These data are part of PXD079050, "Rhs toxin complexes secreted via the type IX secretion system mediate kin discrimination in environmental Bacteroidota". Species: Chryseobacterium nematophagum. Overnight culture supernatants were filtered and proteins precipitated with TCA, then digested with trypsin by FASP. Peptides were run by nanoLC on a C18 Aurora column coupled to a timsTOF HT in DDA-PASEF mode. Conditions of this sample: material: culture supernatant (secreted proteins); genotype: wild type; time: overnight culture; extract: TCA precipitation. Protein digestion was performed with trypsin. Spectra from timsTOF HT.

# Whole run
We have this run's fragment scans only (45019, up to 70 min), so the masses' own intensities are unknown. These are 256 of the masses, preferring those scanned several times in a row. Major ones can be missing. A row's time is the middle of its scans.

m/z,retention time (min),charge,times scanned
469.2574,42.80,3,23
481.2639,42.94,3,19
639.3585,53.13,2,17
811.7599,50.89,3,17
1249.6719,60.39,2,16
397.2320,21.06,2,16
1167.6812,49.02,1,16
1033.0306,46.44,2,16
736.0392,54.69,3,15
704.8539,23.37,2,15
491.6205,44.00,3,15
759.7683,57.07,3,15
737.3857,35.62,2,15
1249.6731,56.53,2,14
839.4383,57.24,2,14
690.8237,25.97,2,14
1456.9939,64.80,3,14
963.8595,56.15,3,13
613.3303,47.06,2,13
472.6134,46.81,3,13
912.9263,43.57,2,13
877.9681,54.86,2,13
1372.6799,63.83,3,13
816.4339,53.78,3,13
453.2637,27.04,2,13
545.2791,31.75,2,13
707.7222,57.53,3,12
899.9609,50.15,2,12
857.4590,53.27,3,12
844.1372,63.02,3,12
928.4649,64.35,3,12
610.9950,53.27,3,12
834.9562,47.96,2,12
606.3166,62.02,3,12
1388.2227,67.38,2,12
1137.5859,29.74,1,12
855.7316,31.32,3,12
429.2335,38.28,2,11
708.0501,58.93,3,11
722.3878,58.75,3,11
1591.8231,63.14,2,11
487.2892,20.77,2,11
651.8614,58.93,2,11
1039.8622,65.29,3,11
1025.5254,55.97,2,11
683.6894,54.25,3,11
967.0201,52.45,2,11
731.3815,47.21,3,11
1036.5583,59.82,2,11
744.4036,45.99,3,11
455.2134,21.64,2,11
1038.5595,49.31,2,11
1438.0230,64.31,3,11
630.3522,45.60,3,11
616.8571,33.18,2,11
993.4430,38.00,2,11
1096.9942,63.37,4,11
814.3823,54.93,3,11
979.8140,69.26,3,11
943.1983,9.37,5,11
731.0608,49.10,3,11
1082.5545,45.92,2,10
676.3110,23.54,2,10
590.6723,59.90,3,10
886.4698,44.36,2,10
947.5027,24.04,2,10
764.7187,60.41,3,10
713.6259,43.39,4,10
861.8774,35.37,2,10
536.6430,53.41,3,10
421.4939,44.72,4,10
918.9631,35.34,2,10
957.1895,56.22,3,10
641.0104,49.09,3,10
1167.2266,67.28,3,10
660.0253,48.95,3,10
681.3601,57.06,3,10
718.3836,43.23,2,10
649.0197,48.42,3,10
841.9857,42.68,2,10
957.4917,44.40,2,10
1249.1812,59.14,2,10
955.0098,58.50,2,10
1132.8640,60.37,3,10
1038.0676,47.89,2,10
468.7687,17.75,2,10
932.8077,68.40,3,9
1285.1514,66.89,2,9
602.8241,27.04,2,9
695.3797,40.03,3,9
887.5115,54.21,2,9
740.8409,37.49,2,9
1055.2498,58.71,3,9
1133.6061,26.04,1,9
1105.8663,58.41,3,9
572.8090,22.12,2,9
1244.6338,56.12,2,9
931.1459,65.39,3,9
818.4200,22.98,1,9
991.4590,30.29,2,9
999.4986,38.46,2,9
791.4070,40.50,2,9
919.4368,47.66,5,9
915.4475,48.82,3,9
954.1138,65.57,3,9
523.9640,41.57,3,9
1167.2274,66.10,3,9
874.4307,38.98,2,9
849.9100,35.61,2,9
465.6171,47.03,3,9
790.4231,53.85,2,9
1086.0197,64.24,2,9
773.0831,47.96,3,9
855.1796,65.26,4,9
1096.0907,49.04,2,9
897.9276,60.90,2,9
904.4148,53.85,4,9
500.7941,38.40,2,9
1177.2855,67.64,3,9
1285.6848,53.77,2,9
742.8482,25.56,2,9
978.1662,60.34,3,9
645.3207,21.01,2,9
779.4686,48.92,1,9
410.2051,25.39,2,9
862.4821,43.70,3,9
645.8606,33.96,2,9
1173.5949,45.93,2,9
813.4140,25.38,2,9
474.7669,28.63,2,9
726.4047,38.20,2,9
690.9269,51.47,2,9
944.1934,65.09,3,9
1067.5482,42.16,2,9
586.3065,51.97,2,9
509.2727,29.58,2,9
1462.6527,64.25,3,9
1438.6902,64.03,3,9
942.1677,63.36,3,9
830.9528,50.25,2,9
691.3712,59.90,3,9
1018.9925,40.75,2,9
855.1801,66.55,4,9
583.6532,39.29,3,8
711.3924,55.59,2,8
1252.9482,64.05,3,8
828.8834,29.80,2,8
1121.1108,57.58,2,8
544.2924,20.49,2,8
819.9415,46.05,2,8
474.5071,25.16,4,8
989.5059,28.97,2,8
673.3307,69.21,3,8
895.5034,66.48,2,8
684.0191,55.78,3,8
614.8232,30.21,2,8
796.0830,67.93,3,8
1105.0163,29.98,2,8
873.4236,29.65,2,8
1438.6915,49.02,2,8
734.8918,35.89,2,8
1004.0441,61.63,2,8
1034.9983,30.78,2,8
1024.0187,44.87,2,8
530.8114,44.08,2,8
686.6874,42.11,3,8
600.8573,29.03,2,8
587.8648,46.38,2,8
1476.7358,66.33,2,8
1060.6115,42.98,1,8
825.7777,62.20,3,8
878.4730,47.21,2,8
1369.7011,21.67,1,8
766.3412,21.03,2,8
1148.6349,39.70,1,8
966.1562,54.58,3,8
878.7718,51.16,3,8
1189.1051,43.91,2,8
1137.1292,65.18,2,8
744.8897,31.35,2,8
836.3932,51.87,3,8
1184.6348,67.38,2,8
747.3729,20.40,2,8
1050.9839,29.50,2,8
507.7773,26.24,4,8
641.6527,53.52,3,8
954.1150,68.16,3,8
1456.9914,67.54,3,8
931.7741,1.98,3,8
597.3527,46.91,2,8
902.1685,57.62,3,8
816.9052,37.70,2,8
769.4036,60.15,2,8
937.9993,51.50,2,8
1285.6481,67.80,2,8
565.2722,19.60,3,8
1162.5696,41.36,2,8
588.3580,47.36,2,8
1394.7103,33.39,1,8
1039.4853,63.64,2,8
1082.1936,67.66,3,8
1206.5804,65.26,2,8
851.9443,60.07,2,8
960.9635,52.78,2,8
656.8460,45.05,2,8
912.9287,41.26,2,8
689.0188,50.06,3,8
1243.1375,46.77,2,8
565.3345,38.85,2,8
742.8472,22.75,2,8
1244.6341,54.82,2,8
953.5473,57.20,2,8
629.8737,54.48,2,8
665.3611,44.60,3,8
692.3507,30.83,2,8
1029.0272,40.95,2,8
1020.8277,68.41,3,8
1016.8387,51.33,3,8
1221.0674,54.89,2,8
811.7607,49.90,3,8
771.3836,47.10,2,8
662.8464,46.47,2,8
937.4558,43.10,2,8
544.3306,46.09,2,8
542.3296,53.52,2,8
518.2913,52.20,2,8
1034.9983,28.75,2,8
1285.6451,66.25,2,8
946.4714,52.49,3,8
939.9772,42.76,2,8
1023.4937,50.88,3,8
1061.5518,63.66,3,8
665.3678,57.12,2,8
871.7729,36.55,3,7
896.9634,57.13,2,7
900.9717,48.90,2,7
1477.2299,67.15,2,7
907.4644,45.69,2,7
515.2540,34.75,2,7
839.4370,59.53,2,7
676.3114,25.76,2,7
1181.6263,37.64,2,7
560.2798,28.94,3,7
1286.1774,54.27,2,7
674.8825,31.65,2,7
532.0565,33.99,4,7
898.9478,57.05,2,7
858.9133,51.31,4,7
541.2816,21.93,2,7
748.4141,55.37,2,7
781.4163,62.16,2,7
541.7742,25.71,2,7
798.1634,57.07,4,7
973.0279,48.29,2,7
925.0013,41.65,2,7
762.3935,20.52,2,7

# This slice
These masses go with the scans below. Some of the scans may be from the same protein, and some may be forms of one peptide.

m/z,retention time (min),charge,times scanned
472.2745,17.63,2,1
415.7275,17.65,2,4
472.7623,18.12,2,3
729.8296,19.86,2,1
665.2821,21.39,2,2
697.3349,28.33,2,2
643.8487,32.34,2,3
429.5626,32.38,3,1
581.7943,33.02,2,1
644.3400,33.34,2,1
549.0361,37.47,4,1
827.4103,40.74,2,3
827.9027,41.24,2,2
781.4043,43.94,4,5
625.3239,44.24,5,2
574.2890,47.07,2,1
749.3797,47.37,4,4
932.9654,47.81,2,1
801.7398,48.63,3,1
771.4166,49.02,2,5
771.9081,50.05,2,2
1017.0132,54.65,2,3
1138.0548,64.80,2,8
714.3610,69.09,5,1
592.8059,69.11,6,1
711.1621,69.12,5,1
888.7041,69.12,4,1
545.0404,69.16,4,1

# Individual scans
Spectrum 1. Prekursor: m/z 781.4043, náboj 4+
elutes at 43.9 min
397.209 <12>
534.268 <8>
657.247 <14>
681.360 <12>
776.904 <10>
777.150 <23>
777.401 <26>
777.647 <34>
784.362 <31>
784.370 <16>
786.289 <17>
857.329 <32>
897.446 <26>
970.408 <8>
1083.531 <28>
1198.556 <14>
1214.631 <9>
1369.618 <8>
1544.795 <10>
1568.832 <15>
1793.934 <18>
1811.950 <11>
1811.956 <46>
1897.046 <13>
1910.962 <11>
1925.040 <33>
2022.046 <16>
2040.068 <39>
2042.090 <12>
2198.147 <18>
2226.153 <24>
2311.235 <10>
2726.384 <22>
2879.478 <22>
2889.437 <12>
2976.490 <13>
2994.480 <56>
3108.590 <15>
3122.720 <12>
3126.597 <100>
Peak assignments: 397.209 is y3, 534.268 is y4, 784.362 is y6, 897.446 is y7, 1083.531 is y8, 1198.556 is y9, 2879.478 is y25, 2994.480 is y26, 1568.832 is b15, 1811.950 is b17, 1925.040 is b18, 2040.068 is b19, 2226.153 is b20, 2726.384 is b24, 2889.437 is b25, 2976.490 is b26, 1793.934 is b17-H2O, 2022.046 is b19-H2O, 1897.046 is a18, 2198.147 is a20, 776.904 is parent-H2O++++, 777.150 is parent-NH3++++, 777.401 is parent-NH3++++ isotope, 777.647 is parent-NH3++++ 2nd isotope
Rank 1: KDGSLVERPTIGLSDKDIDWLSYHYSK
Confidence: high, 90%
Other possibilities: none
Source protein: Peptidase M12A domain-containing protein (D1632_10425, A0A3M7LB54)

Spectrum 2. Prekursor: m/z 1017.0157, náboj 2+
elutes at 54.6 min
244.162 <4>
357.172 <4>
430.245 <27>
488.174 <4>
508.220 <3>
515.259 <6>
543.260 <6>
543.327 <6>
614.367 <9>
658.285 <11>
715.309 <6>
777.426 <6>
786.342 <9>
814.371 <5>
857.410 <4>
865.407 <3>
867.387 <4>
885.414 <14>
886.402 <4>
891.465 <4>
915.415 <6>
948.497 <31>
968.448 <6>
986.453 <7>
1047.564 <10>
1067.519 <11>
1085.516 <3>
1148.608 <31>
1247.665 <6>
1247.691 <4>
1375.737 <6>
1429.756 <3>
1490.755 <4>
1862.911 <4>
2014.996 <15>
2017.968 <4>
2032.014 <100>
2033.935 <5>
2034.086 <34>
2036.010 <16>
Peak assignments: 244.162 is y2, 430.245 is y3, 543.327 is y4, 614.367 is y5, 777.426 is y6, 891.465 is y7, 948.497 is y8, 1047.564 is y9, 1148.608 is y10, 1247.691 is y11, 1375.737 is y12, 1490.755 is y13, 1862.911 is y16, 357.172 is b4, 543.260 is b5, 658.285 is b6, 786.342 is b7, 885.414 is b8, 986.453 is b9, 1085.516 is b10, 867.387 is b8-H2O, 968.448 is b9-H2O, 1067.519 is b10-H2O, 515.259 is a5, 857.410 is a8, 488.174 is int(ADWD)
Rank 1: AVADWDQVTVGNYAIWPK
Confidence: very high, 99%
Other possibilities: none
Source protein: Peptidase M12A domain-containing protein (D1632_10425, A0A3M7LB54)

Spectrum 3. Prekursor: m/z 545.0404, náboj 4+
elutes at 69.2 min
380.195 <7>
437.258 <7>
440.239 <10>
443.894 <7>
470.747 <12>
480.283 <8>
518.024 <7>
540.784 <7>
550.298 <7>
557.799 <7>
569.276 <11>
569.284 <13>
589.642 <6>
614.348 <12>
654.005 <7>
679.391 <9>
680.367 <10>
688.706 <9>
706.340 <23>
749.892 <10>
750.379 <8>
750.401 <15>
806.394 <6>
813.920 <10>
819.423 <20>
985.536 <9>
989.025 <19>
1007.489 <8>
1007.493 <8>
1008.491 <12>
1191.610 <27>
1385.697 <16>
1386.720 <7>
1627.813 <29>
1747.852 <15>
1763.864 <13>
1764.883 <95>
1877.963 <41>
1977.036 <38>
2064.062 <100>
Peak assignments: 440.239 is y3, 569.276 is y4, 706.340 is y5, 819.423 is y6, 1007.489 is y8, 1191.610 is y10, 1385.697 is y12, 749.892 is y13++, 1627.813 is y14, 1764.883 is y15, 1877.963 is y16, 1977.036 is y17, 989.025 is y17++, 2064.062 is y18, 614.348 is b12++, 1747.852 is y15-NH3, 540.784 is parent-NH3++++, 380.195 is int(IHE)
Rank 1: ISVIHEIGHALGMIHEHQR
Confidence: very high, 99%
Other possibilities: none
Source protein: Peptidase M12A domain-containing protein (D1632_10425, A0A3M7LB54)

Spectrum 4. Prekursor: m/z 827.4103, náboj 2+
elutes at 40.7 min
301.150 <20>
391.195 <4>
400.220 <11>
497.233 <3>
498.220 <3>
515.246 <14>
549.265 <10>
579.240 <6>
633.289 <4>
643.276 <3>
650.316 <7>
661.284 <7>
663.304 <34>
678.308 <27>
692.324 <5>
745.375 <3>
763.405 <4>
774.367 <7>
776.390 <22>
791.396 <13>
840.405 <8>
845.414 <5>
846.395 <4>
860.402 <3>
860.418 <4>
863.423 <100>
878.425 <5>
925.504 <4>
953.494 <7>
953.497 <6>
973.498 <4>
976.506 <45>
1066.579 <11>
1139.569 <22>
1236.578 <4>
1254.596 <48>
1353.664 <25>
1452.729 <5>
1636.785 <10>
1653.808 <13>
Peak assignments: 391.195 is y3, 549.265 is y5, 663.304 is y6, 776.390 is y7, 863.423 is y8, 976.506 is y9, 1139.569 is y10, 1254.596 is y11, 1353.664 is y12, 1452.729 is y13, 301.150 is b3, 400.220 is b4, 515.246 is b5, 678.308 is b6, 791.396 is b7, 878.425 is b8, 845.414 is y8-H2O, 846.395 is y8-NH3, 1236.578 is y11-H2O, 497.233 is b5-H2O, 498.220 is b5-NH3, 661.284 is b6-NH3, 774.367 is b7-NH3, 860.418 is b8-H2O, 973.498 is b9-H2O, 650.316 is a6, 1653.808 is parent
Rank 1: SNVVDYISLNGTSER
Confidence: very high, 99%
Other possibilities: none
Source protein: Peptidase M12A domain-containing protein (D1632_10425, A0A3M7LB54)

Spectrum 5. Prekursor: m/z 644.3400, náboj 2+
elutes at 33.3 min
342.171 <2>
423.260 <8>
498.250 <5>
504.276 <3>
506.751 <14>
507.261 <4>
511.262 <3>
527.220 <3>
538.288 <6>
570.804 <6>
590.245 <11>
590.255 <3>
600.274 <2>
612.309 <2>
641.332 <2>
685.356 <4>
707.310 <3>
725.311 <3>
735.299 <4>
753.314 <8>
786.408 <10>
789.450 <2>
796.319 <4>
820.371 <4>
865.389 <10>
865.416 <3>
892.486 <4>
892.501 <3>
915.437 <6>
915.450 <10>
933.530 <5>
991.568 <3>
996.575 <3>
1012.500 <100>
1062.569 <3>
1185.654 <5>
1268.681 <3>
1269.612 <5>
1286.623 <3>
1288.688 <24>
Peak assignments: 423.260 is y3, 538.288 is y4, 685.356 is y5, 786.408 is y6, 915.450 is y7, 1012.500 is y8, 506.751 is y8++, 570.804 is y9++, 865.416 is b7, 590.245 is int(PETFN(deam)), 753.314 is int(PETFN(deam)Y)
Rank 1: FKPETFN(deam)YIK
Confidence: very high, 99%
Other possibilities: none
Source protein: Peptidase M12A domain-containing protein (D1632_10425, A0A3M7LB54)

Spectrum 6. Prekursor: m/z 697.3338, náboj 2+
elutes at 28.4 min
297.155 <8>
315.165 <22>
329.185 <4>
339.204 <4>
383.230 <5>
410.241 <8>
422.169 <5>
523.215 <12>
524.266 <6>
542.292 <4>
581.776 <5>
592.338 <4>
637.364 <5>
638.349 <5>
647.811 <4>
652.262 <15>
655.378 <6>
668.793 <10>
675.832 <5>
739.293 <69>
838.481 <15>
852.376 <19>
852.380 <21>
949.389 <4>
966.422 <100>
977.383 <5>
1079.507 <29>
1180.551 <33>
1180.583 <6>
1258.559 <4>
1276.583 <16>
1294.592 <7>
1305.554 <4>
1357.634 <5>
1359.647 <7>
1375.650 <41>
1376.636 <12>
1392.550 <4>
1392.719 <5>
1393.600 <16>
Peak assignments: 422.169 is y3, 523.215 is y4, 652.262 is y5, 739.293 is y6, 852.376 is y7, 966.422 is y8, 1079.507 is y9, 1180.551 is y10, 1294.592 is y11, 647.811 is y11++, 315.165 is b3, 542.292 is b5, 655.378 is b6, 949.389 is y8-NH3, 581.776 is y10-H2O++, 1276.583 is y11-H2O, 297.155 is b3-H2O, 410.241 is b4-H2O, 637.364 is b6-H2O, 638.349 is b6-NH3, 329.185 is int(NTI)
Rank 1: VNTINLSETC(cam)DK
Confidence: very high, 99%
Other possibilities: none
Source protein: Peptidase M12A domain-containing protein (D1632_10425, A0A3M7LB54)

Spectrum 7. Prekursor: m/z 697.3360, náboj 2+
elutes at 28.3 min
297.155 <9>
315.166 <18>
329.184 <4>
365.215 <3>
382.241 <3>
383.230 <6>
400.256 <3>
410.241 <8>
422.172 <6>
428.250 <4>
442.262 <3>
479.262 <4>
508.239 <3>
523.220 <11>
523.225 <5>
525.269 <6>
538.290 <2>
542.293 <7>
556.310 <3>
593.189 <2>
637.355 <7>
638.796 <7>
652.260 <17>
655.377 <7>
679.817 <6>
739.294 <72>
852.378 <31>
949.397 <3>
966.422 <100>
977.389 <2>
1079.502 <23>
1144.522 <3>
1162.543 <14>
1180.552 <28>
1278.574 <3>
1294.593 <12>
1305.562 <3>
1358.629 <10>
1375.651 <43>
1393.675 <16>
Same precursor as scan 6 and at about the same time. The peaks in common include that scan's y4, y5, y6, y7, y8, y9, y10 and y11.
Peak assignments: 422.172 is y3, 523.220 is y4, 652.260 is y5, 739.294 is y6, 852.378 is y7, 966.422 is y8, 1079.502 is y9, 1180.552 is y10, 1294.593 is y11, 315.166 is b3, 428.250 is b4, 542.293 is b5, 655.377 is b6, 949.397 is y8-NH3, 1162.543 is y10-H2O, 638.796 is y11-H2O++, 297.155 is b3-H2O, 410.241 is b4-H2O, 525.269 is b5-NH3, 400.256 is a4, 329.184 is int(NTI)
Rank 1: VNTINLSETC(cam)DK
Confidence: very high, 99%
Other possibilities: none
Source protein: Peptidase M12A domain-containing protein (D1632_10425, A0A3M7LB54)

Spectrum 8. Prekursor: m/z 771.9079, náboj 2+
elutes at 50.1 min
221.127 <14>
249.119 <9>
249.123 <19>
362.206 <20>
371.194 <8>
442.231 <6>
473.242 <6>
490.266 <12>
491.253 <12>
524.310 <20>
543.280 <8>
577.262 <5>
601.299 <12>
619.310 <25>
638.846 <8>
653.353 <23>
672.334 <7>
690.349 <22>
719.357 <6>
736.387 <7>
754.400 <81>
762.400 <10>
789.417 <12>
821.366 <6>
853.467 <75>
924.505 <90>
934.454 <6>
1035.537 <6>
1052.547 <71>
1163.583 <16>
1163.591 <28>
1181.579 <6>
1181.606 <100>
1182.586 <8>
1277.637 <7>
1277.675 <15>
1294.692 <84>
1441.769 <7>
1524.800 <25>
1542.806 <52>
Peak assignments: 524.310 is y4, 653.353 is y5, 754.400 is y6, 853.467 is y7, 924.505 is y8, 1181.606 is y10, 1294.692 is y11, 1441.769 is y12, 249.123 is b2, 362.206 is b3, 491.253 is b4, 619.310 is b5, 690.349 is b6, 789.417 is b7, 1182.586 is b10, 736.387 is y6-H2O, 1035.537 is y9-NH3, 1163.591 is y10-H2O, 1277.675 is y11-NH3, 638.846 is y11-H2O++, 473.242 is b4-H2O, 601.299 is b5-H2O, 672.334 is b6-H2O, 1277.637 is b11-H2O, 221.127 is a2, 1542.806 is parent, 371.194 is int(IQ(deam)Q), 442.231 is int(IQ(deam)QA)
Rank 1: TFIQ(deam)QAVTEYITK
Confidence: very high, 99%
Other possibilities: none
Source protein: Peptidase M12A domain-containing protein (D1632_10425, A0A3M7LB54)

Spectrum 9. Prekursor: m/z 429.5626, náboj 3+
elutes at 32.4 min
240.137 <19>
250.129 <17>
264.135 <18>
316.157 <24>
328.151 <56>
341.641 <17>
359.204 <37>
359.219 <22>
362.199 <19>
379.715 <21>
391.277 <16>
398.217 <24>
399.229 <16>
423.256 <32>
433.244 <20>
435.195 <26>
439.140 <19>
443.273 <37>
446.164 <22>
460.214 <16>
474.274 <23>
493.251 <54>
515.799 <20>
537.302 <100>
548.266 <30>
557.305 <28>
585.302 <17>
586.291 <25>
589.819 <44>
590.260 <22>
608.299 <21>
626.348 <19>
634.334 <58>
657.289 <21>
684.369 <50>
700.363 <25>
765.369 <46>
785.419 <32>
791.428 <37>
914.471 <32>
Compared with scan 5, the neutral mass is about 1.00 Da lighter. The peaks in common include scan 5's y3. Moved by the same mass: scan 5's y5 to 684.369, y6 to 785.419, y7 to 914.471.
Peak assignments: 423.256 is y3, 537.302 is y4, 684.369 is y5, 785.419 is y6, 914.471 is y7, 585.302 is b5-H2O, 586.291 is b5-NH3, 328.151 is int(PET)
Rank 1: FKPETFNYIK
Confidence: very high, 99%
Other possibilities: none
Source protein: Peptidase M12A domain-containing protein (D1632_10425, A0A3M7LB54)

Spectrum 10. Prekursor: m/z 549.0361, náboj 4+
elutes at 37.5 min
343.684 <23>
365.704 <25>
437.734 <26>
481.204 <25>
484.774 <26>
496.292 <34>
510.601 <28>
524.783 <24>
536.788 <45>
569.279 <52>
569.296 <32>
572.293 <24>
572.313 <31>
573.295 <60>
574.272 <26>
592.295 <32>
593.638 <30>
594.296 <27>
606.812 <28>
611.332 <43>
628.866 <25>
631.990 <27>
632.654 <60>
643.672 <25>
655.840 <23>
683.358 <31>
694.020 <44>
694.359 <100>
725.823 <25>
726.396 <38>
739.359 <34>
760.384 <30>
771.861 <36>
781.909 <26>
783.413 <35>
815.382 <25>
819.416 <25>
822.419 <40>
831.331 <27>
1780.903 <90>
Peak assignments: 569.279 is y4, 819.416 is y6, 822.419 is y14++, 594.296 is y15+++, 631.990 is y16+++, 694.020 is y18+++, 484.774 is b9-H2O++, 694.359 is y18+++ isotope
Rank 1: ISVIHEIGHALGM(ox)IHEHQR
Confidence: high, 90%
Other possibilities: none
Source protein: Peptidase M12A domain-containing protein (D1632_10425, A0A3M7LB54)

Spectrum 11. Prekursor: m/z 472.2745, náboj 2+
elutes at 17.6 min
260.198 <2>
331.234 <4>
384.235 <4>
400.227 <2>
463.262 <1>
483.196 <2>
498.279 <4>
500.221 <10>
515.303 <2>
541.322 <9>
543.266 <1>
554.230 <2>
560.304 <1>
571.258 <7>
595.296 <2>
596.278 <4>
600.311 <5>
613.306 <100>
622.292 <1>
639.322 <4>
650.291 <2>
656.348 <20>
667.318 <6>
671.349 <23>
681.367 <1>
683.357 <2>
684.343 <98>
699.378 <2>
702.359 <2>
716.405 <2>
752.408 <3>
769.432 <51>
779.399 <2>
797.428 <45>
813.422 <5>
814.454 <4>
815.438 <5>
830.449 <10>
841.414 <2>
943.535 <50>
Peak assignments: 260.198 is y2, 331.234 is y3, 560.304 is y5, 716.405 is y6, 830.449 is y7, 384.235 is b3, 498.279 is b4, 613.306 is b5, 684.343 is b6, 797.428 is b7, 699.378 is y6-NH3, 813.422 is y7-NH3, 595.296 is b5-H2O, 596.278 is b5-NH3, 667.318 is b6-NH3, 656.348 is a6, 769.432 is a7, 463.262 is parent-H2O++, 943.535 is parent, 500.221 is int(NRND)
Rank 1: LNRNDALK
Confidence: very high, 99%
Other possibilities: none
Source protein: Peptidase M12A domain-containing protein (D1632_10425, A0A3M7LB54)

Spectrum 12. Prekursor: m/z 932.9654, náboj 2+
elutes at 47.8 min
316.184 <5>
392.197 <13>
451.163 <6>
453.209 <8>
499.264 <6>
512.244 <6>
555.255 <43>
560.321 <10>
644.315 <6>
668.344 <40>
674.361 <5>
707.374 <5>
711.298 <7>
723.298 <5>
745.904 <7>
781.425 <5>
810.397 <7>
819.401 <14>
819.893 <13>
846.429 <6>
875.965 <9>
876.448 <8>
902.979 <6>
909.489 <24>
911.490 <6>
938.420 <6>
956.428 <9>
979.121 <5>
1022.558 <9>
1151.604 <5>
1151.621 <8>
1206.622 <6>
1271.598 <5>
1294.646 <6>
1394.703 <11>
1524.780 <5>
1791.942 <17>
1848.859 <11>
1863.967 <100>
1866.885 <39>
Peak assignments: 392.197 is y3, 555.255 is y4, 668.344 is y5, 781.425 is y6, 909.489 is y7, 1022.558 is y8, 1151.621 is y9, 1394.703 is y11, 819.401 is y13++, 956.428 is b8, 810.397 is y13-H2O++, 453.209 is b4-H2O, 938.420 is b8-H2O
Rank 1: NLNQ(deam)NEEIQLIYNMK
Confidence: low, 40%
Other possibilities: NLN(deam)QNEEIQLIYNMK (very low, 25%); NLNQNEEIQLIYNMK isolated at M+1 (very low, 20%); N(deam)LNQNEEIQLIYNMK (very low, 10%)
Source protein: Peptidase M12A domain-containing protein (D1632_10425, A0A3M7LB54)

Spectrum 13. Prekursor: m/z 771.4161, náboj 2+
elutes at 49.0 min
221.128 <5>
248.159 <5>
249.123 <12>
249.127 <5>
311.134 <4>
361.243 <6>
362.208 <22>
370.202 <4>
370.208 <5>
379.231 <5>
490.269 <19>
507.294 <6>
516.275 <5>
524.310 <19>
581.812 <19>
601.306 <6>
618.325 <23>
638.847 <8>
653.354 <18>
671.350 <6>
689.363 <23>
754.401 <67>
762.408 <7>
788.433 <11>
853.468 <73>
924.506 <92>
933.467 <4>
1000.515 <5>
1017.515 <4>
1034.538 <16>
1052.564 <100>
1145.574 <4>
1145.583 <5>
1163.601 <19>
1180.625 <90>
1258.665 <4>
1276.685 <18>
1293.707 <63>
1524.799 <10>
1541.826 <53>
Relative to scan 8, this peptide measures about 0.98 Da lighter. Recurring here: scan 8's b2, b3, y4, y5, y6, y7 and y8. Moved by the same mass: scan 8's b4 to 490.269, b5 to 618.325, b6 to 689.363, b7 to 788.433, y10 to 1180.625.
Peak assignments: 248.159 is y2, 361.243 is y3, 524.310 is y4, 653.354 is y5, 754.401 is y6, 853.468 is y7, 924.506 is y8, 1052.564 is y9, 1180.625 is y10, 1293.707 is y11, 249.123 is b2, 362.208 is b3, 490.269 is b4, 618.325 is b5, 689.363 is b6, 788.433 is b7, 1163.601 is y10-NH3, 581.812 is y10-H2O++, 1276.685 is y11-NH3, 638.847 is y11-NH3++, 601.306 is b5-NH3, 671.350 is b6-H2O, 1000.515 is b9-H2O, 221.128 is a2, 762.408 is parent-H2O++, 1541.826 is parent, 370.208 is int(IQQ)
Rank 1: TFIQQAVTEYITK
Confidence: very high, 99%
Other possibilities: none
Source protein: Peptidase M12A domain-containing protein (D1632_10425, A0A3M7LB54)

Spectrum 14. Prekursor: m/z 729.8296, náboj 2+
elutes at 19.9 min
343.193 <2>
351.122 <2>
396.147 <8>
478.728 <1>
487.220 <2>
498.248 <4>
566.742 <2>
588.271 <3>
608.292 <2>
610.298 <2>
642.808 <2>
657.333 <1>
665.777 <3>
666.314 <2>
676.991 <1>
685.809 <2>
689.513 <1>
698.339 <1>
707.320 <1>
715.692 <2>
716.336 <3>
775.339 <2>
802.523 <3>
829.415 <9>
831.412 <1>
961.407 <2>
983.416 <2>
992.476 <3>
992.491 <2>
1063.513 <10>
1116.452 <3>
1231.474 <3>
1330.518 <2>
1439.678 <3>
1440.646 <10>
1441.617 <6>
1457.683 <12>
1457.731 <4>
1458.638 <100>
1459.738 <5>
Peak assignments: 1116.452 is y10, 1231.474 is y11, 1330.518 is y12, 665.777 is y12++, 343.193 is b3, 775.339 is b7, 961.407 is b9, 1458.638 is parent
Rank 1: KVN(deam)TGC(cam)NADMGYK
Confidence: low, 60%
Other possibilities: another sequence or form (low, 40%)
Source protein: Peptidase M12A domain-containing protein (D1632_10425, A0A3M7LB54), if the peptide is right

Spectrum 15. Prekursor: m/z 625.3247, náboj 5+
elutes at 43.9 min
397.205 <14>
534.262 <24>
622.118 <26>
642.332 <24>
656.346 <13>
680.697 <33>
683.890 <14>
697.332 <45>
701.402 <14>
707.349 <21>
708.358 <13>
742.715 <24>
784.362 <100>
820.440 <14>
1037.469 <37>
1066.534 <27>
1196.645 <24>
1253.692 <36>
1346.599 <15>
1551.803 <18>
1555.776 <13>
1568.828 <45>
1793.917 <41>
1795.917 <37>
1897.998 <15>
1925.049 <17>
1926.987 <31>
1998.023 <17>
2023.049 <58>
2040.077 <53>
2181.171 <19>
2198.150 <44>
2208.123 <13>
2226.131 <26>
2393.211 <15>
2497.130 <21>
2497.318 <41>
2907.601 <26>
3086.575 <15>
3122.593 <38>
The same neutral mass as scan 1, at another charge and at about the same time. Recurring here: that scan's b15, b18, b19, b20, y3, y4 and y6.
Peak assignments: 397.205 is y3, 534.262 is y4, 697.332 is y5, 784.362 is y6, 1196.645 is b11, 1253.692 is b12, 683.890 is b13++, 1568.828 is b15, 1925.049 is b18, 2040.077 is b19, 680.697 is b19+++, 2226.131 is b20, 742.715 is b20+++, 1066.534 is b10-NH3, 1551.803 is b15-NH3, 1793.917 is b17-H2O, 2023.049 is b19-NH3, 2208.123 is b20-H2O, 2198.150 is a20, 3122.593 is parent
Rank 1: KDGSLVERPTIGLSDKDIDWLSYHYSK
Confidence: high, 90%
Other possibilities: none
Source protein: Peptidase M12A domain-containing protein (D1632_10425, A0A3M7LB54)

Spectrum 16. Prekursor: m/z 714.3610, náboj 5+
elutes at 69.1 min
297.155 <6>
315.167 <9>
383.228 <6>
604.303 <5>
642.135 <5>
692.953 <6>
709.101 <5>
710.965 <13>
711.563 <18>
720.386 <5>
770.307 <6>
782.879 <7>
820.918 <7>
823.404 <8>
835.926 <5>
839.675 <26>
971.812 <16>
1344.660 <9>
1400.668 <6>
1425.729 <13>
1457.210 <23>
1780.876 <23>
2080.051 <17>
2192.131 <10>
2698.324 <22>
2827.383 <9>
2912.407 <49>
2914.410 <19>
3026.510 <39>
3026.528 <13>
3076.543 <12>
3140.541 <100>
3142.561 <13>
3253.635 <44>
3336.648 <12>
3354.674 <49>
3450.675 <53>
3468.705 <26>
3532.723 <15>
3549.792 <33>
Against scan 7, the neutral mass is about 2174.11 Da heavier. Recurring here: that scan's b3. Moved by the same mass: scan 7's y7 to 3026.510 (y26 here), y8 to 3140.541 (y27 here), y9 to 3253.635 (y28 here), y10 to 3354.674 (y29 here), y11 to 3468.705 (y30 here).
Peak assignments: 604.303 is y10++, 1344.660 is y11, 1780.876 is y15, 2080.051 is y18, 1457.210 is y25++, 971.812 is y25+++, 3026.510 is y26, 3140.541 is y27, 3253.635 is y28, 3354.674 is y29, 3468.705 is y30, 315.167 is b3, 3076.543 is y27-CH4SO, 3336.648 is y29-H2O, 3450.675 is y30-H2O, 297.155 is b3-H2O, 710.965 is parent-NH3^5
Rank 1: VNTINLSETC(cam)DKISVIHEIGHALGM(ox)IHEHQR
Confidence: high, 90%
Other possibilities: none
Source protein: Peptidase M12A domain-containing protein (D1632_10425, A0A3M7LB54)

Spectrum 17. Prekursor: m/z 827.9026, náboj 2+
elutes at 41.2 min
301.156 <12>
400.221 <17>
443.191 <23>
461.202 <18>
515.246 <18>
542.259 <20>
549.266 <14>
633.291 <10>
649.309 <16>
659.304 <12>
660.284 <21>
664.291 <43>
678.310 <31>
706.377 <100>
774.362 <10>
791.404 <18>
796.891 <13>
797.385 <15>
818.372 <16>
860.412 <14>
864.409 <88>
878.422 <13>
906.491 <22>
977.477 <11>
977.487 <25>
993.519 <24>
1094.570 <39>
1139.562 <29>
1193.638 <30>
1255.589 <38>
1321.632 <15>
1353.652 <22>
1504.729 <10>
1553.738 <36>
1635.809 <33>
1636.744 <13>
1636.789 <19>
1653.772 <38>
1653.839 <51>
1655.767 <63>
Relative to scan 4, this peptide measures about 0.98 Da heavier. The peaks in common include that scan's b3, b4, b5, b6, b7, b8 and y5. Shifted by that mass: that scan's y6 to 664.291, y8 to 864.409, y9 to 977.487, y11 to 1255.589.
Peak assignments: 549.266 is y5, 664.291 is y6, 864.409 is y8, 977.487 is y9, 1255.589 is y11, 301.156 is b3, 400.221 is b4, 515.246 is b5, 678.310 is b6, 791.404 is b7, 878.422 is b8, 774.362 is b7-NH3, 860.412 is b8-H2O
Rank 1: SNVVDYISLN(deam)GTSER
Confidence: very high, 99%
Other possibilities: none
Source protein: Peptidase M12A domain-containing protein (D1632_10425, A0A3M7LB54)

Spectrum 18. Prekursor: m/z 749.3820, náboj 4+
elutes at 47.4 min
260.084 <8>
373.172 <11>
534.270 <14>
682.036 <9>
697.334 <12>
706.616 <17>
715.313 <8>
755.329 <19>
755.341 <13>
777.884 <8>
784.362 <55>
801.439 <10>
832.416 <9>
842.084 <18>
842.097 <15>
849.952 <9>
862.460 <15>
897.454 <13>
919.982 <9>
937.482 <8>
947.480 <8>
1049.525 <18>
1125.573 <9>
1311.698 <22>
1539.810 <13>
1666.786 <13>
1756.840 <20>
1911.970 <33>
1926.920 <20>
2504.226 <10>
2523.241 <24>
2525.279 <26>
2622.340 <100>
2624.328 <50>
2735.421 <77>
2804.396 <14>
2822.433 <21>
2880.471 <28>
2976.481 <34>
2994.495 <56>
Against scan 15, this peptide measures about 128.09 Da lighter. Recurring here: that scan's y4, y5 and y6. Moved by the same mass: scan 15's b19 to 1911.970 (b18 here).
Peak assignments: 534.270 is y4, 697.334 is y5, 784.362 is y6, 897.454 is y7, 777.884 is y12++, 1756.840 is y14, 1926.920 is y16, 2523.241 is y21, 2622.340 is y22, 2735.421 is y23, 2822.433 is y24, 260.084 is b3, 373.172 is b4, 1125.573 is b11, 1911.970 is b18, 1049.525 is b19++, 2804.396 is y24-H2O, 937.482 is b9-H2O, 947.480 is b18-H2O++, 2994.495 is parent
Rank 1: DGSLVERPTIGLSDKDIDWLSYHYSK
Confidence: very high, 99%
Other possibilities: none
Source protein: Peptidase M12A domain-containing protein (D1632_10425, A0A3M7LB54)

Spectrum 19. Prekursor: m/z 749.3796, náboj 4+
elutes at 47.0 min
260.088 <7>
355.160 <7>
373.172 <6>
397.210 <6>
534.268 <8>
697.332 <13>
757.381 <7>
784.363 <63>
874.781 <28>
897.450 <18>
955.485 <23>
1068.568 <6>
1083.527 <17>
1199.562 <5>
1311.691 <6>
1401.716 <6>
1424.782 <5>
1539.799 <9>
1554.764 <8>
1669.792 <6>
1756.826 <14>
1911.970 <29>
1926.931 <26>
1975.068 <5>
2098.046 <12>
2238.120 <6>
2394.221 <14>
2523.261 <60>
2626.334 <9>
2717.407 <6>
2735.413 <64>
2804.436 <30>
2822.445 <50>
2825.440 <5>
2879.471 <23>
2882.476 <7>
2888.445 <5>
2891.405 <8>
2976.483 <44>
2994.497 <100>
The same precursor as scan 18 and at about the same time. Recurring here: that scan's y5, y6, y7, y14, y16, y21, y23 and y24.
Peak assignments: 397.210 is y3, 534.268 is y4, 697.332 is y5, 784.363 is y6, 897.450 is y7, 1083.527 is y8, 1554.764 is y12, 1669.792 is y13, 1756.826 is y14, 1926.931 is y16, 2238.120 is y19, 2394.221 is y20, 2523.261 is y21, 874.781 is y22+++, 2735.413 is y23, 2822.445 is y24, 2879.471 is y25, 260.088 is b3, 373.172 is b4, 757.381 is b7, 955.485 is b9, 1068.568 is b10, 1911.970 is b18, 2098.046 is b19, 2717.407 is y23-H2O, 2804.436 is y24-H2O, 355.160 is b4-H2O, 2994.497 is parent
Rank 1: DGSLVERPTIGLSDKDIDWLSYHYSK
Confidence: very high, 99%
Other possibilities: none
Source protein: Peptidase M12A domain-containing protein (D1632_10425, A0A3M7LB54)

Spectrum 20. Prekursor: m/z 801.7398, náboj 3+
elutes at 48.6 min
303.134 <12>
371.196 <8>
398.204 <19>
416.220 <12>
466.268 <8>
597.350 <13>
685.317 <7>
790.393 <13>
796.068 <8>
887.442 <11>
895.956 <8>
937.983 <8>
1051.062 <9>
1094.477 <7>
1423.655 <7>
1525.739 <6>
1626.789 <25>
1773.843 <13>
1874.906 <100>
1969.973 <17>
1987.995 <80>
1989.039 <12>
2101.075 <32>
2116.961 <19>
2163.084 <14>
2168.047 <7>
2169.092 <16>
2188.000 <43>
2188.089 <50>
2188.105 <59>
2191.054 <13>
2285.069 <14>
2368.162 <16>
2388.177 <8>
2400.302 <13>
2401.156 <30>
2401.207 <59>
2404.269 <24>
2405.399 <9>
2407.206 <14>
Peak assignments: 597.350 is y4, 1525.739 is y13, 1626.789 is y14, 1773.843 is y15, 887.442 is y15++, 1874.906 is y16, 1987.995 is y17, 2101.075 is y18, 2188.105 is y19, 303.134 is b3, 416.220 is b4, 1969.973 is y17-H2O, 398.204 is b4-H2O, 796.068 is parent-NH3+++
Rank 1: TNSIITFTETAGNNNDIFFRK
Confidence: high, 90%
Other possibilities: none
Source protein: Peptidase M12A domain-containing protein (D1632_10425, A0A3M7LB54)

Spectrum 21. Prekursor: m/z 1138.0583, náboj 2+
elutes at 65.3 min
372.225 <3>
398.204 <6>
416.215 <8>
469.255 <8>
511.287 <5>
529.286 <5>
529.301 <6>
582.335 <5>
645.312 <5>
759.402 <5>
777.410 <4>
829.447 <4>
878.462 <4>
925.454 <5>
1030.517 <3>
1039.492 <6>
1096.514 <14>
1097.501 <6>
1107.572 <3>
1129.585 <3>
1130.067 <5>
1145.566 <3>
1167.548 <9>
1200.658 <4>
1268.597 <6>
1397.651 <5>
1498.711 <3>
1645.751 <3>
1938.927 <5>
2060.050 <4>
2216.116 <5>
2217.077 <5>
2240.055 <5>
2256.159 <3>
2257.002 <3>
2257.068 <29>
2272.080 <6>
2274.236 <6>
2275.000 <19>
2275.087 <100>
Relative to scan 20, this peptide measures about 128.10 Da lighter. Shared peaks include that scan's b4. Moved by the same mass: that scan's y4 to 469.255 (y3 here), y13 to 1397.651 (y12 here), y14 to 1498.711 (y13 here), y15 to 1645.751 (y14 here).
Peak assignments: 469.255 is y3, 582.335 is y4, 925.454 is y7, 1039.492 is y8, 1096.514 is y9, 1167.548 is y10, 1268.597 is y11, 1397.651 is y12, 1498.711 is y13, 1645.751 is y14, 1030.517 is y18++, 416.215 is b4, 529.301 is b5, 777.410 is b7, 878.462 is b8, 398.204 is b4-H2O, 511.287 is b5-H2O, 759.402 is b7-H2O, 2275.087 is parent
Rank 1: TNSIITFTETAGNNNDIFFR
Confidence: very high, 99%
Other possibilities: none
Source protein: Peptidase M12A domain-containing protein (D1632_10425, A0A3M7LB54)

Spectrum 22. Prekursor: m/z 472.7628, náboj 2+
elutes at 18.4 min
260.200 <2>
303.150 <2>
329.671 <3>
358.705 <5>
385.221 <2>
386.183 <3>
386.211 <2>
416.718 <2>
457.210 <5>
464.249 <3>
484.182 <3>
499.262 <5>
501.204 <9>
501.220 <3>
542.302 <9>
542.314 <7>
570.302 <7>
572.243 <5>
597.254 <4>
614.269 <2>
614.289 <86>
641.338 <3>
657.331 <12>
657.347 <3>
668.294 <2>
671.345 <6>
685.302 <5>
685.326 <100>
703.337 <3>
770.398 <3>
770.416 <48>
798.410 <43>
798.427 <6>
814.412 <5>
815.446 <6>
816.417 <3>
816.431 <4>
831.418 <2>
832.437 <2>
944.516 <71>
Compared with scan 11, this peptide measures about 0.98 Da heavier. The peaks in common include scan 11's y2. Moved by the same mass: scan 11's b3 to 385.221, b4 to 499.262, b5 to 614.289, b6 to 685.326, b7 to 798.410.
Peak assignments: 260.200 is y2, 358.705 is y6++, 385.221 is b3, 499.262 is b4, 614.289 is b5, 685.326 is b6, 798.410 is b7, 814.412 is y7-NH3, 668.294 is b6-NH3, 657.331 is a6, 770.416 is a7, 464.249 is parent-NH3++, 944.516 is parent, 501.204 is int(N(deam)RND)
Rank 1: LN(deam)RNDALK
Confidence: high, 95%
Other possibilities: none
Source protein: Peptidase M12A domain-containing protein (D1632_10425, A0A3M7LB54)

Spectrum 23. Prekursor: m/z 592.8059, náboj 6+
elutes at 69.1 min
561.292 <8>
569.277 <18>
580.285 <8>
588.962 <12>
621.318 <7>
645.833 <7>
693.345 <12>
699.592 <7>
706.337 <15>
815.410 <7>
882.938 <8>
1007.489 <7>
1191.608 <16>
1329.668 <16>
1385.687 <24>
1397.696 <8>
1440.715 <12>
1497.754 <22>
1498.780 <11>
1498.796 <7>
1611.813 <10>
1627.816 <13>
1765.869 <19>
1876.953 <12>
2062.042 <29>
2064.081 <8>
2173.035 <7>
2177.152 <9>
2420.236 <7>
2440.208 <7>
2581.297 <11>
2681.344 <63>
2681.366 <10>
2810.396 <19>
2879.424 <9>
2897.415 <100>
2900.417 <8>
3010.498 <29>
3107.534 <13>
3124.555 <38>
Compared with scan 16, the neutral mass is about 15.98 Da lighter. Shifted by that mass: scan 16's y18 to 2064.081, y26 to 3010.498, y27 to 3124.555.
Peak assignments: 569.277 is y4, 706.337 is y5, 1007.489 is y8, 1191.608 is y10, 1385.687 is y12, 693.345 is y12++, 1498.780 is y13, 1627.816 is y14, 882.938 is y15++, 588.962 is y15+++, 2064.081 is y18, 2177.152 is y19, 2420.236 is y21, 2681.344 is y23, 2810.396 is y24, 2897.415 is y25, 3010.498 is y26, 3124.555 is y27, 2879.424 is y25-H2O, 1440.715 is y25-NH3++, 3107.534 is y27-NH3
Rank 1: VNTINLSETC(cam)DKISVIHEIGHALGMIHEHQR
Confidence: very high, 99%
Other possibilities: none
Source protein: Peptidase M12A domain-containing protein (D1632_10425, A0A3M7LB54)

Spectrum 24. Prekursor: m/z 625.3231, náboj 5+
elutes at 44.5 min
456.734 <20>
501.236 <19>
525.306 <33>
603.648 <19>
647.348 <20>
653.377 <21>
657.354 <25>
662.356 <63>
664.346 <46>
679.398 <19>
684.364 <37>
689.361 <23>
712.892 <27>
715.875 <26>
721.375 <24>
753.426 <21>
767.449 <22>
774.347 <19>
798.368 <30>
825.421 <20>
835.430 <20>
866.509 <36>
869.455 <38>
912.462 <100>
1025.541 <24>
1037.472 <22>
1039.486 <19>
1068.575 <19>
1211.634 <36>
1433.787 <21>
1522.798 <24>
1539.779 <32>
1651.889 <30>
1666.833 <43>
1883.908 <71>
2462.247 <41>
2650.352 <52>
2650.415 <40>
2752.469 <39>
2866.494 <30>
Against scan 18, the neutral mass is about 128.08 Da heavier. Moved by the same mass: that scan's y4 to 662.356 (y5 here), y5 to 825.421 (y6 here), y6 to 912.462 (y7 here), y7 to 1025.541 (y8 here).
Peak assignments: 525.306 is y4, 662.356 is y5, 825.421 is y6, 912.462 is y7, 456.734 is y7++, 1025.541 is y8, 1211.634 is y9, 1068.575 is b10, 1666.833 is b16-NH3
Rank 1: DGSLVERPTIGLSDKDIDWLSYHYSKK
Confidence: high, 90%
Other possibilities: none
Source protein: Peptidase M12A domain-containing protein (D1632_10425, A0A3M7LB54)

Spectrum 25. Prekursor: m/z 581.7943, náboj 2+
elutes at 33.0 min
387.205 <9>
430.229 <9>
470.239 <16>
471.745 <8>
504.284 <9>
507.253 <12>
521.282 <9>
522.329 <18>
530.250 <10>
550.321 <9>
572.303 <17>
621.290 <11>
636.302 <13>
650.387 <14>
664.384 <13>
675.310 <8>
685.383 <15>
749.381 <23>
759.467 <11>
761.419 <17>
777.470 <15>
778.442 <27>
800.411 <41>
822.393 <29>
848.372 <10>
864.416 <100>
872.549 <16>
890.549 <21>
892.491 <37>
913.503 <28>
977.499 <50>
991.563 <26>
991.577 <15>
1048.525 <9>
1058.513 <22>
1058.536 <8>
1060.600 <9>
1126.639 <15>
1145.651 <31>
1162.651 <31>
Peak assignments: 636.302 is y5, 749.381 is y6, 864.416 is y7, 977.499 is y8, 1048.525 is y9, 572.303 is y5-CH4SO, 685.383 is y6-CH4SO, 800.411 is y7-CH4SO, 913.503 is y8-CH4SO
Rank 1: NAIDLM(ox)NDLK
Confidence: very high, 99%
Other possibilities: none
Source protein: Peptidase M12A domain-containing protein (D1632_10425, A0A3M7LB54)

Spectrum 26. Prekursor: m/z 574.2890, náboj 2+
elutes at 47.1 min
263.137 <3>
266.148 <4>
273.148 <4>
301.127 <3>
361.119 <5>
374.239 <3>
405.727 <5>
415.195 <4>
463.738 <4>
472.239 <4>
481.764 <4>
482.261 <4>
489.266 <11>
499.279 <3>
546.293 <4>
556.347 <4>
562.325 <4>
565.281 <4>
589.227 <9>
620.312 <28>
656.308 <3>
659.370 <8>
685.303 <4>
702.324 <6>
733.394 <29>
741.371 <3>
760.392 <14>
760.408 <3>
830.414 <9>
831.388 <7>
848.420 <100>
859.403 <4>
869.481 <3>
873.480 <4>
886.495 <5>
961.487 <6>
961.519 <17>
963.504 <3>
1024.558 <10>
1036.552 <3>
Peak assignments: 489.266 is y4, 620.312 is y5, 733.394 is y6, 848.420 is y7, 961.487 is y8, 472.239 is y4-NH3, 830.414 is y7-H2O, 831.388 is y7-NH3, 565.281 is parent-H2O++, 361.119 is int(MND)
Rank 1: N(deam)AIDLMNDLK
Confidence: high, 90%
Other possibilities: none
Source protein: Peptidase M12A domain-containing protein (D1632_10425, A0A3M7LB54)

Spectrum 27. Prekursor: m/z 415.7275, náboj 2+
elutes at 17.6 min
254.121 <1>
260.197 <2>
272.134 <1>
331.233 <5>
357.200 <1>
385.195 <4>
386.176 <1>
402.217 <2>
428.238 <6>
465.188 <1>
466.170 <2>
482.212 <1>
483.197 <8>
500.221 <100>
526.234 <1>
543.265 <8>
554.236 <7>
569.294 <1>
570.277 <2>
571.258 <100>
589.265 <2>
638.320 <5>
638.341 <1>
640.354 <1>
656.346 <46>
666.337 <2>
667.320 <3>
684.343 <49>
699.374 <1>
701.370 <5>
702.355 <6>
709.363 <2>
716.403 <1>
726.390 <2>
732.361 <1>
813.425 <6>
Compared with scan 11, the neutral mass is about 113.09 Da lighter. Shared peaks include scan 11's y2, y3 and y6. Moved by the same mass: scan 11's b5 to 500.221 (b4 here), b6 to 571.258 (b5 here), b7 to 684.343 (b6 here).
Peak assignments: 260.197 is y2, 331.233 is y3, 716.403 is y6, 385.195 is b3, 500.221 is b4, 571.258 is b5, 684.343 is b6, 699.374 is y6-NH3, 254.121 is b2-NH3, 482.212 is b4-H2O, 483.197 is b4-NH3, 554.236 is b5-NH3, 666.337 is b6-H2O, 667.320 is b6-NH3, 357.200 is a3, 543.265 is a5, 656.346 is a6, 386.176 is int(RND)
Rank 1: NRNDALK
Confidence: very high, 99%
Other possibilities: none
Source protein: Peptidase M12A domain-containing protein (D1632_10425, A0A3M7LB54)

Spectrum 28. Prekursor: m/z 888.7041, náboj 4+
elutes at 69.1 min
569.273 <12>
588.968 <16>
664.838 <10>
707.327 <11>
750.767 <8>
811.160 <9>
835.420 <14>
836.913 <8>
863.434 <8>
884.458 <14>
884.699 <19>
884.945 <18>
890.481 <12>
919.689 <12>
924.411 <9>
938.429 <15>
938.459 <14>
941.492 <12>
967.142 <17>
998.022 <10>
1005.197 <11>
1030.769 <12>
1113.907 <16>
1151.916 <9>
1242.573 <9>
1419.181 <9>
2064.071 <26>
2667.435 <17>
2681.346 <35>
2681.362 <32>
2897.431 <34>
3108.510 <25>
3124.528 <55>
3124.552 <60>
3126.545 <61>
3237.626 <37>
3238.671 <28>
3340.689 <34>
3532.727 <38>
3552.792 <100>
The same neutral mass as scan 23, at another charge and at about the same time. Shared peaks include scan 23's y4, y15+++, y18, y23, y25 and y27.
Peak assignments: 569.273 is y4, 664.838 is y11++, 588.968 is y15+++, 2064.071 is y18, 2681.346 is y23, 2897.431 is y25, 3124.552 is y27, 3237.626 is y28, 884.458 is parent-NH3++++
Rank 1: VNTINLSETC(cam)DKISVIHEIGHALGMIHEHQR
Confidence: high, 90%
Other possibilities: none
Source protein: Peptidase M12A domain-containing protein (D1632_10425, A0A3M7LB54)

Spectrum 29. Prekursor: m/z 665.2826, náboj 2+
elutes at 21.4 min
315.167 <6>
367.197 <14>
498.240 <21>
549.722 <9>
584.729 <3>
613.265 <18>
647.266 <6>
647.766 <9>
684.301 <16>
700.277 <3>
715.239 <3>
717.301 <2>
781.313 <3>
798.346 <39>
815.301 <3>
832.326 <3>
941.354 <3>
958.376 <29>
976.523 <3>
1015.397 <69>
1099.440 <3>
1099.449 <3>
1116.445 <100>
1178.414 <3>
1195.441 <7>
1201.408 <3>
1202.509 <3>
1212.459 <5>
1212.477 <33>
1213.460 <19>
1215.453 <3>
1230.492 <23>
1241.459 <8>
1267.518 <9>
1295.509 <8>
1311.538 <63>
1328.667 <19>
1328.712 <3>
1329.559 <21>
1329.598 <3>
Peak assignments: 367.197 is y3, 498.240 is y4, 613.265 is y5, 684.301 is y6, 798.346 is y7, 958.376 is y8, 1015.397 is y9, 1116.445 is y10, 1230.492 is y11, 315.167 is b3, 717.301 is b7, 832.326 is b8, 781.313 is y7-NH3, 941.354 is y8-NH3, 549.722 is y10-H2O++, 1212.477 is y11-H2O, 1213.460 is y11-NH3, 700.277 is b7-NH3, 815.301 is b8-NH3, 1329.559 is parent
Rank 1: VNTGC(cam)NADMGYK
Confidence: very high, 99%
Other possibilities: none
Source protein: Peptidase M12A domain-containing protein (D1632_10425, A0A3M7LB54)

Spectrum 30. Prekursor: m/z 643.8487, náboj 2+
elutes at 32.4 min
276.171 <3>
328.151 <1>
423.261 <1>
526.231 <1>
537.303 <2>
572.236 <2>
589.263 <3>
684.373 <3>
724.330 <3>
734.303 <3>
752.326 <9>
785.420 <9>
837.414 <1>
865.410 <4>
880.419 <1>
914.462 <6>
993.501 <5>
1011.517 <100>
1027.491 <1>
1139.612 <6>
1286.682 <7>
Same neutral mass as scan 9, at another charge and at about the same time. Shared peaks include that scan's y3, y4, y5, y6 and y7.
Peak assignments: 423.261 is y3, 537.303 is y4, 684.373 is y5, 785.420 is y6, 914.462 is y7, 1011.517 is y8, 1139.612 is y9, 276.171 is b2, 1027.491 is b8, 993.501 is y8-H2O, 1286.682 is parent, 328.151 is int(PET), 526.231 is int(TFNY), 589.263 is int(PETFN), 752.326 is int(PETFNY)
Rank 1: FKPETFNYIK
Confidence: very high, 99%
Other possibilities: none
Source protein: Peptidase M12A domain-containing protein (D1632_10425, A0A3M7LB54)

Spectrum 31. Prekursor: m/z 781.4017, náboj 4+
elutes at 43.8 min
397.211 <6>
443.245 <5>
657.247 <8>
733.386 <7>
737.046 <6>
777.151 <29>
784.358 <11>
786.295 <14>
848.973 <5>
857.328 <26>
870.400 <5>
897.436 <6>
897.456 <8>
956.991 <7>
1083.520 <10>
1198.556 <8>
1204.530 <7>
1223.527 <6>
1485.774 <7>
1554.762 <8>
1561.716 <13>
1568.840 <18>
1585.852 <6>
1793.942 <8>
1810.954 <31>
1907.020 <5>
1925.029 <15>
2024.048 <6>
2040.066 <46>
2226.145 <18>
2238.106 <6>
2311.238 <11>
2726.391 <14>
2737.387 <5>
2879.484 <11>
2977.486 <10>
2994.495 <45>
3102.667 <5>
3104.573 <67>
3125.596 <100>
The same neutral mass as scan 15, in a different charge state and at about the same time. The peaks in common include that scan's b15, b18, b19, b20, y3 and y6.
Peak assignments: 397.211 is y3, 784.358 is y6, 897.456 is y7, 1083.520 is y8, 1198.556 is y9, 1554.762 is y12, 2238.106 is y19, 2879.484 is y25, 2994.495 is y26, 443.245 is b8++, 1568.840 is b15, 848.973 is b16++, 1925.029 is b18, 2040.066 is b19, 2226.145 is b20, 2726.391 is b24, 870.400 is y14-NH3++, 2977.486 is y26-NH3, 1793.942 is b17-H2O, 1907.020 is b18-H2O, 777.151 is parent-NH3++++
Rank 1: KDGSLVERPTIGLSDKDIDWLSYHYSK
Confidence: high, 90%
Other possibilities: none
Source protein: Peptidase M12A domain-containing protein (D1632_10425, A0A3M7LB54)

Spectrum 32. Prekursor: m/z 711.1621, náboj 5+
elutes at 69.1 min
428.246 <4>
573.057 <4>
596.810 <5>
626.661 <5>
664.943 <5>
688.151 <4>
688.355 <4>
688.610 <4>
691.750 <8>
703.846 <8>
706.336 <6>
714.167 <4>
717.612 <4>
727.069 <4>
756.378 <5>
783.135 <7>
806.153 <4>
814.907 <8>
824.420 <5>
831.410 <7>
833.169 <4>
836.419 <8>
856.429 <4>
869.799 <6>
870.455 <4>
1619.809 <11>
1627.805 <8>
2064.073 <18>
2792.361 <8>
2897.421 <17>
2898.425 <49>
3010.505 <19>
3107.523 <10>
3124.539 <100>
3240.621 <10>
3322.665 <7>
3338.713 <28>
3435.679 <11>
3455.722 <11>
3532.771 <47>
The same neutral mass as scan 28, in a different charge state and at about the same time. The peaks in common include that scan's y18, y25 and y27.
Peak assignments: 706.336 is y5, 1627.805 is y14, 626.661 is y16+++, 2064.073 is y18, 2897.421 is y25, 3010.505 is y26, 3124.539 is y27, 3338.713 is y29, 428.246 is b4, 2792.361 is y24-H2O, 3107.523 is y27-NH3, 3435.679 is y30-NH3, 2898.425 is y25 isotope
Rank 1: VNTINLSETC(cam)DKISVIHEIGHALGMIHEHQR
Confidence: high, 90%
Other possibilities: none
Source protein: Peptidase M12A domain-containing protein (D1632_10425, A0A3M7LB54)

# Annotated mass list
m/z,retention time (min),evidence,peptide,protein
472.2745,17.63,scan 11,LNRNDALK,Peptidase M12A domain-containing protein (A0A3M7LB54)
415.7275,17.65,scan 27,NRNDALK,Peptidase M12A domain-containing protein (A0A3M7LB54)
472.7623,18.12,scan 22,LN(deam)RNDALK,Peptidase M12A domain-containing protein (A0A3M7LB54)
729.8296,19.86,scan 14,KVN(deam)TGC(cam)NADMGYK (uncertain),"Peptidase M12A domain-containing protein (A0A3M7LB54), if the peptide is right"
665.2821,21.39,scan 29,VNTGC(cam)NADMGYK,Peptidase M12A domain-containing protein (A0A3M7LB54)
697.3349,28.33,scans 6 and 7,VNTINLSETC(cam)DK,Peptidase M12A domain-containing protein (A0A3M7LB54)
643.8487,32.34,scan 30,FKPETFNYIK,Peptidase M12A domain-containing protein (A0A3M7LB54)
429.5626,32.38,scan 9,FKPETFNYIK,Peptidase M12A domain-containing protein (A0A3M7LB54)
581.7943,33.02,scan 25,NAIDLM(ox)NDLK,Peptidase M12A domain-containing protein (A0A3M7LB54)
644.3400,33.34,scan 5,FKPETFN(deam)YIK,Peptidase M12A domain-containing protein (A0A3M7LB54)
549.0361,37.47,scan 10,ISVIHEIGHALGM(ox)IHEHQR,Peptidase M12A domain-containing protein (A0A3M7LB54)
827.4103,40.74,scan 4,SNVVDYISLNGTSER,Peptidase M12A domain-containing protein (A0A3M7LB54)
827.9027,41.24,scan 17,SNVVDYISLN(deam)GTSER,Peptidase M12A domain-containing protein (A0A3M7LB54)
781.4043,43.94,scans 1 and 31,KDGSLVERPTIGLSDKDIDWLSYHYSK,Peptidase M12A domain-containing protein (A0A3M7LB54)
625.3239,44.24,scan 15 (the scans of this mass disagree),KDGSLVERPTIGLSDKDIDWLSYHYSK,Peptidase M12A domain-containing protein (A0A3M7LB54)
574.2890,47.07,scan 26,N(deam)AIDLMNDLK,Peptidase M12A domain-containing protein (A0A3M7LB54)
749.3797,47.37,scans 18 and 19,DGSLVERPTIGLSDKDIDWLSYHYSK,Peptidase M12A domain-containing protein (A0A3M7LB54)
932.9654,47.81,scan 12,NLNQ(deam)NEEIQLIYNMK (modification uncertain),Peptidase M12A domain-containing protein (A0A3M7LB54)
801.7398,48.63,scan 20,TNSIITFTETAGNNNDIFFRK,Peptidase M12A domain-containing protein (A0A3M7LB54)
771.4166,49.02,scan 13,TFIQQAVTEYITK,Peptidase M12A domain-containing protein (A0A3M7LB54)
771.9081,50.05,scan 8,TFIQ(deam)QAVTEYITK,Peptidase M12A domain-containing protein (A0A3M7LB54)
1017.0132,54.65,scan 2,AVADWDQVTVGNYAIWPK,Peptidase M12A domain-containing protein (A0A3M7LB54)
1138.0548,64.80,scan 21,TNSIITFTETAGNNNDIFFR,Peptidase M12A domain-containing protein (A0A3M7LB54)
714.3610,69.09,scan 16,VNTINLSETC(cam)DKISVIHEIGHALGM(ox)IHEHQR,Peptidase M12A domain-containing protein (A0A3M7LB54)
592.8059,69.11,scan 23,VNTINLSETC(cam)DKISVIHEIGHALGMIHEHQR,Peptidase M12A domain-containing protein (A0A3M7LB54)
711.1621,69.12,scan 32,VNTINLSETC(cam)DKISVIHEIGHALGMIHEHQR,Peptidase M12A domain-containing protein (A0A3M7LB54)
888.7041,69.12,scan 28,VNTINLSETC(cam)DKISVIHEIGHALGMIHEHQR,Peptidase M12A domain-containing protein (A0A3M7LB54)
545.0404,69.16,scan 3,ISVIHEIGHALGMIHEHQR,Peptidase M12A domain-containing protein (A0A3M7LB54)

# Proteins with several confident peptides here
- Scans 1, 2, 3, 4, 5, 6, 7, 8, 9, 10, 11, 12, 13, 15, 16, 17, 18, 19, 20, 21, 22, 23, 24, 25, 26, 27, 28, 29, 30, 31 and 32: 17 peptides of Peptidase M12A domain-containing protein (D1632_10425, A0A3M7LB54). These scans cover residues 91-108, 125-170, 174-222, 263-272, 282-309, 335-349 and 361-375 of its 610 residues. Scan 14 may belong here too.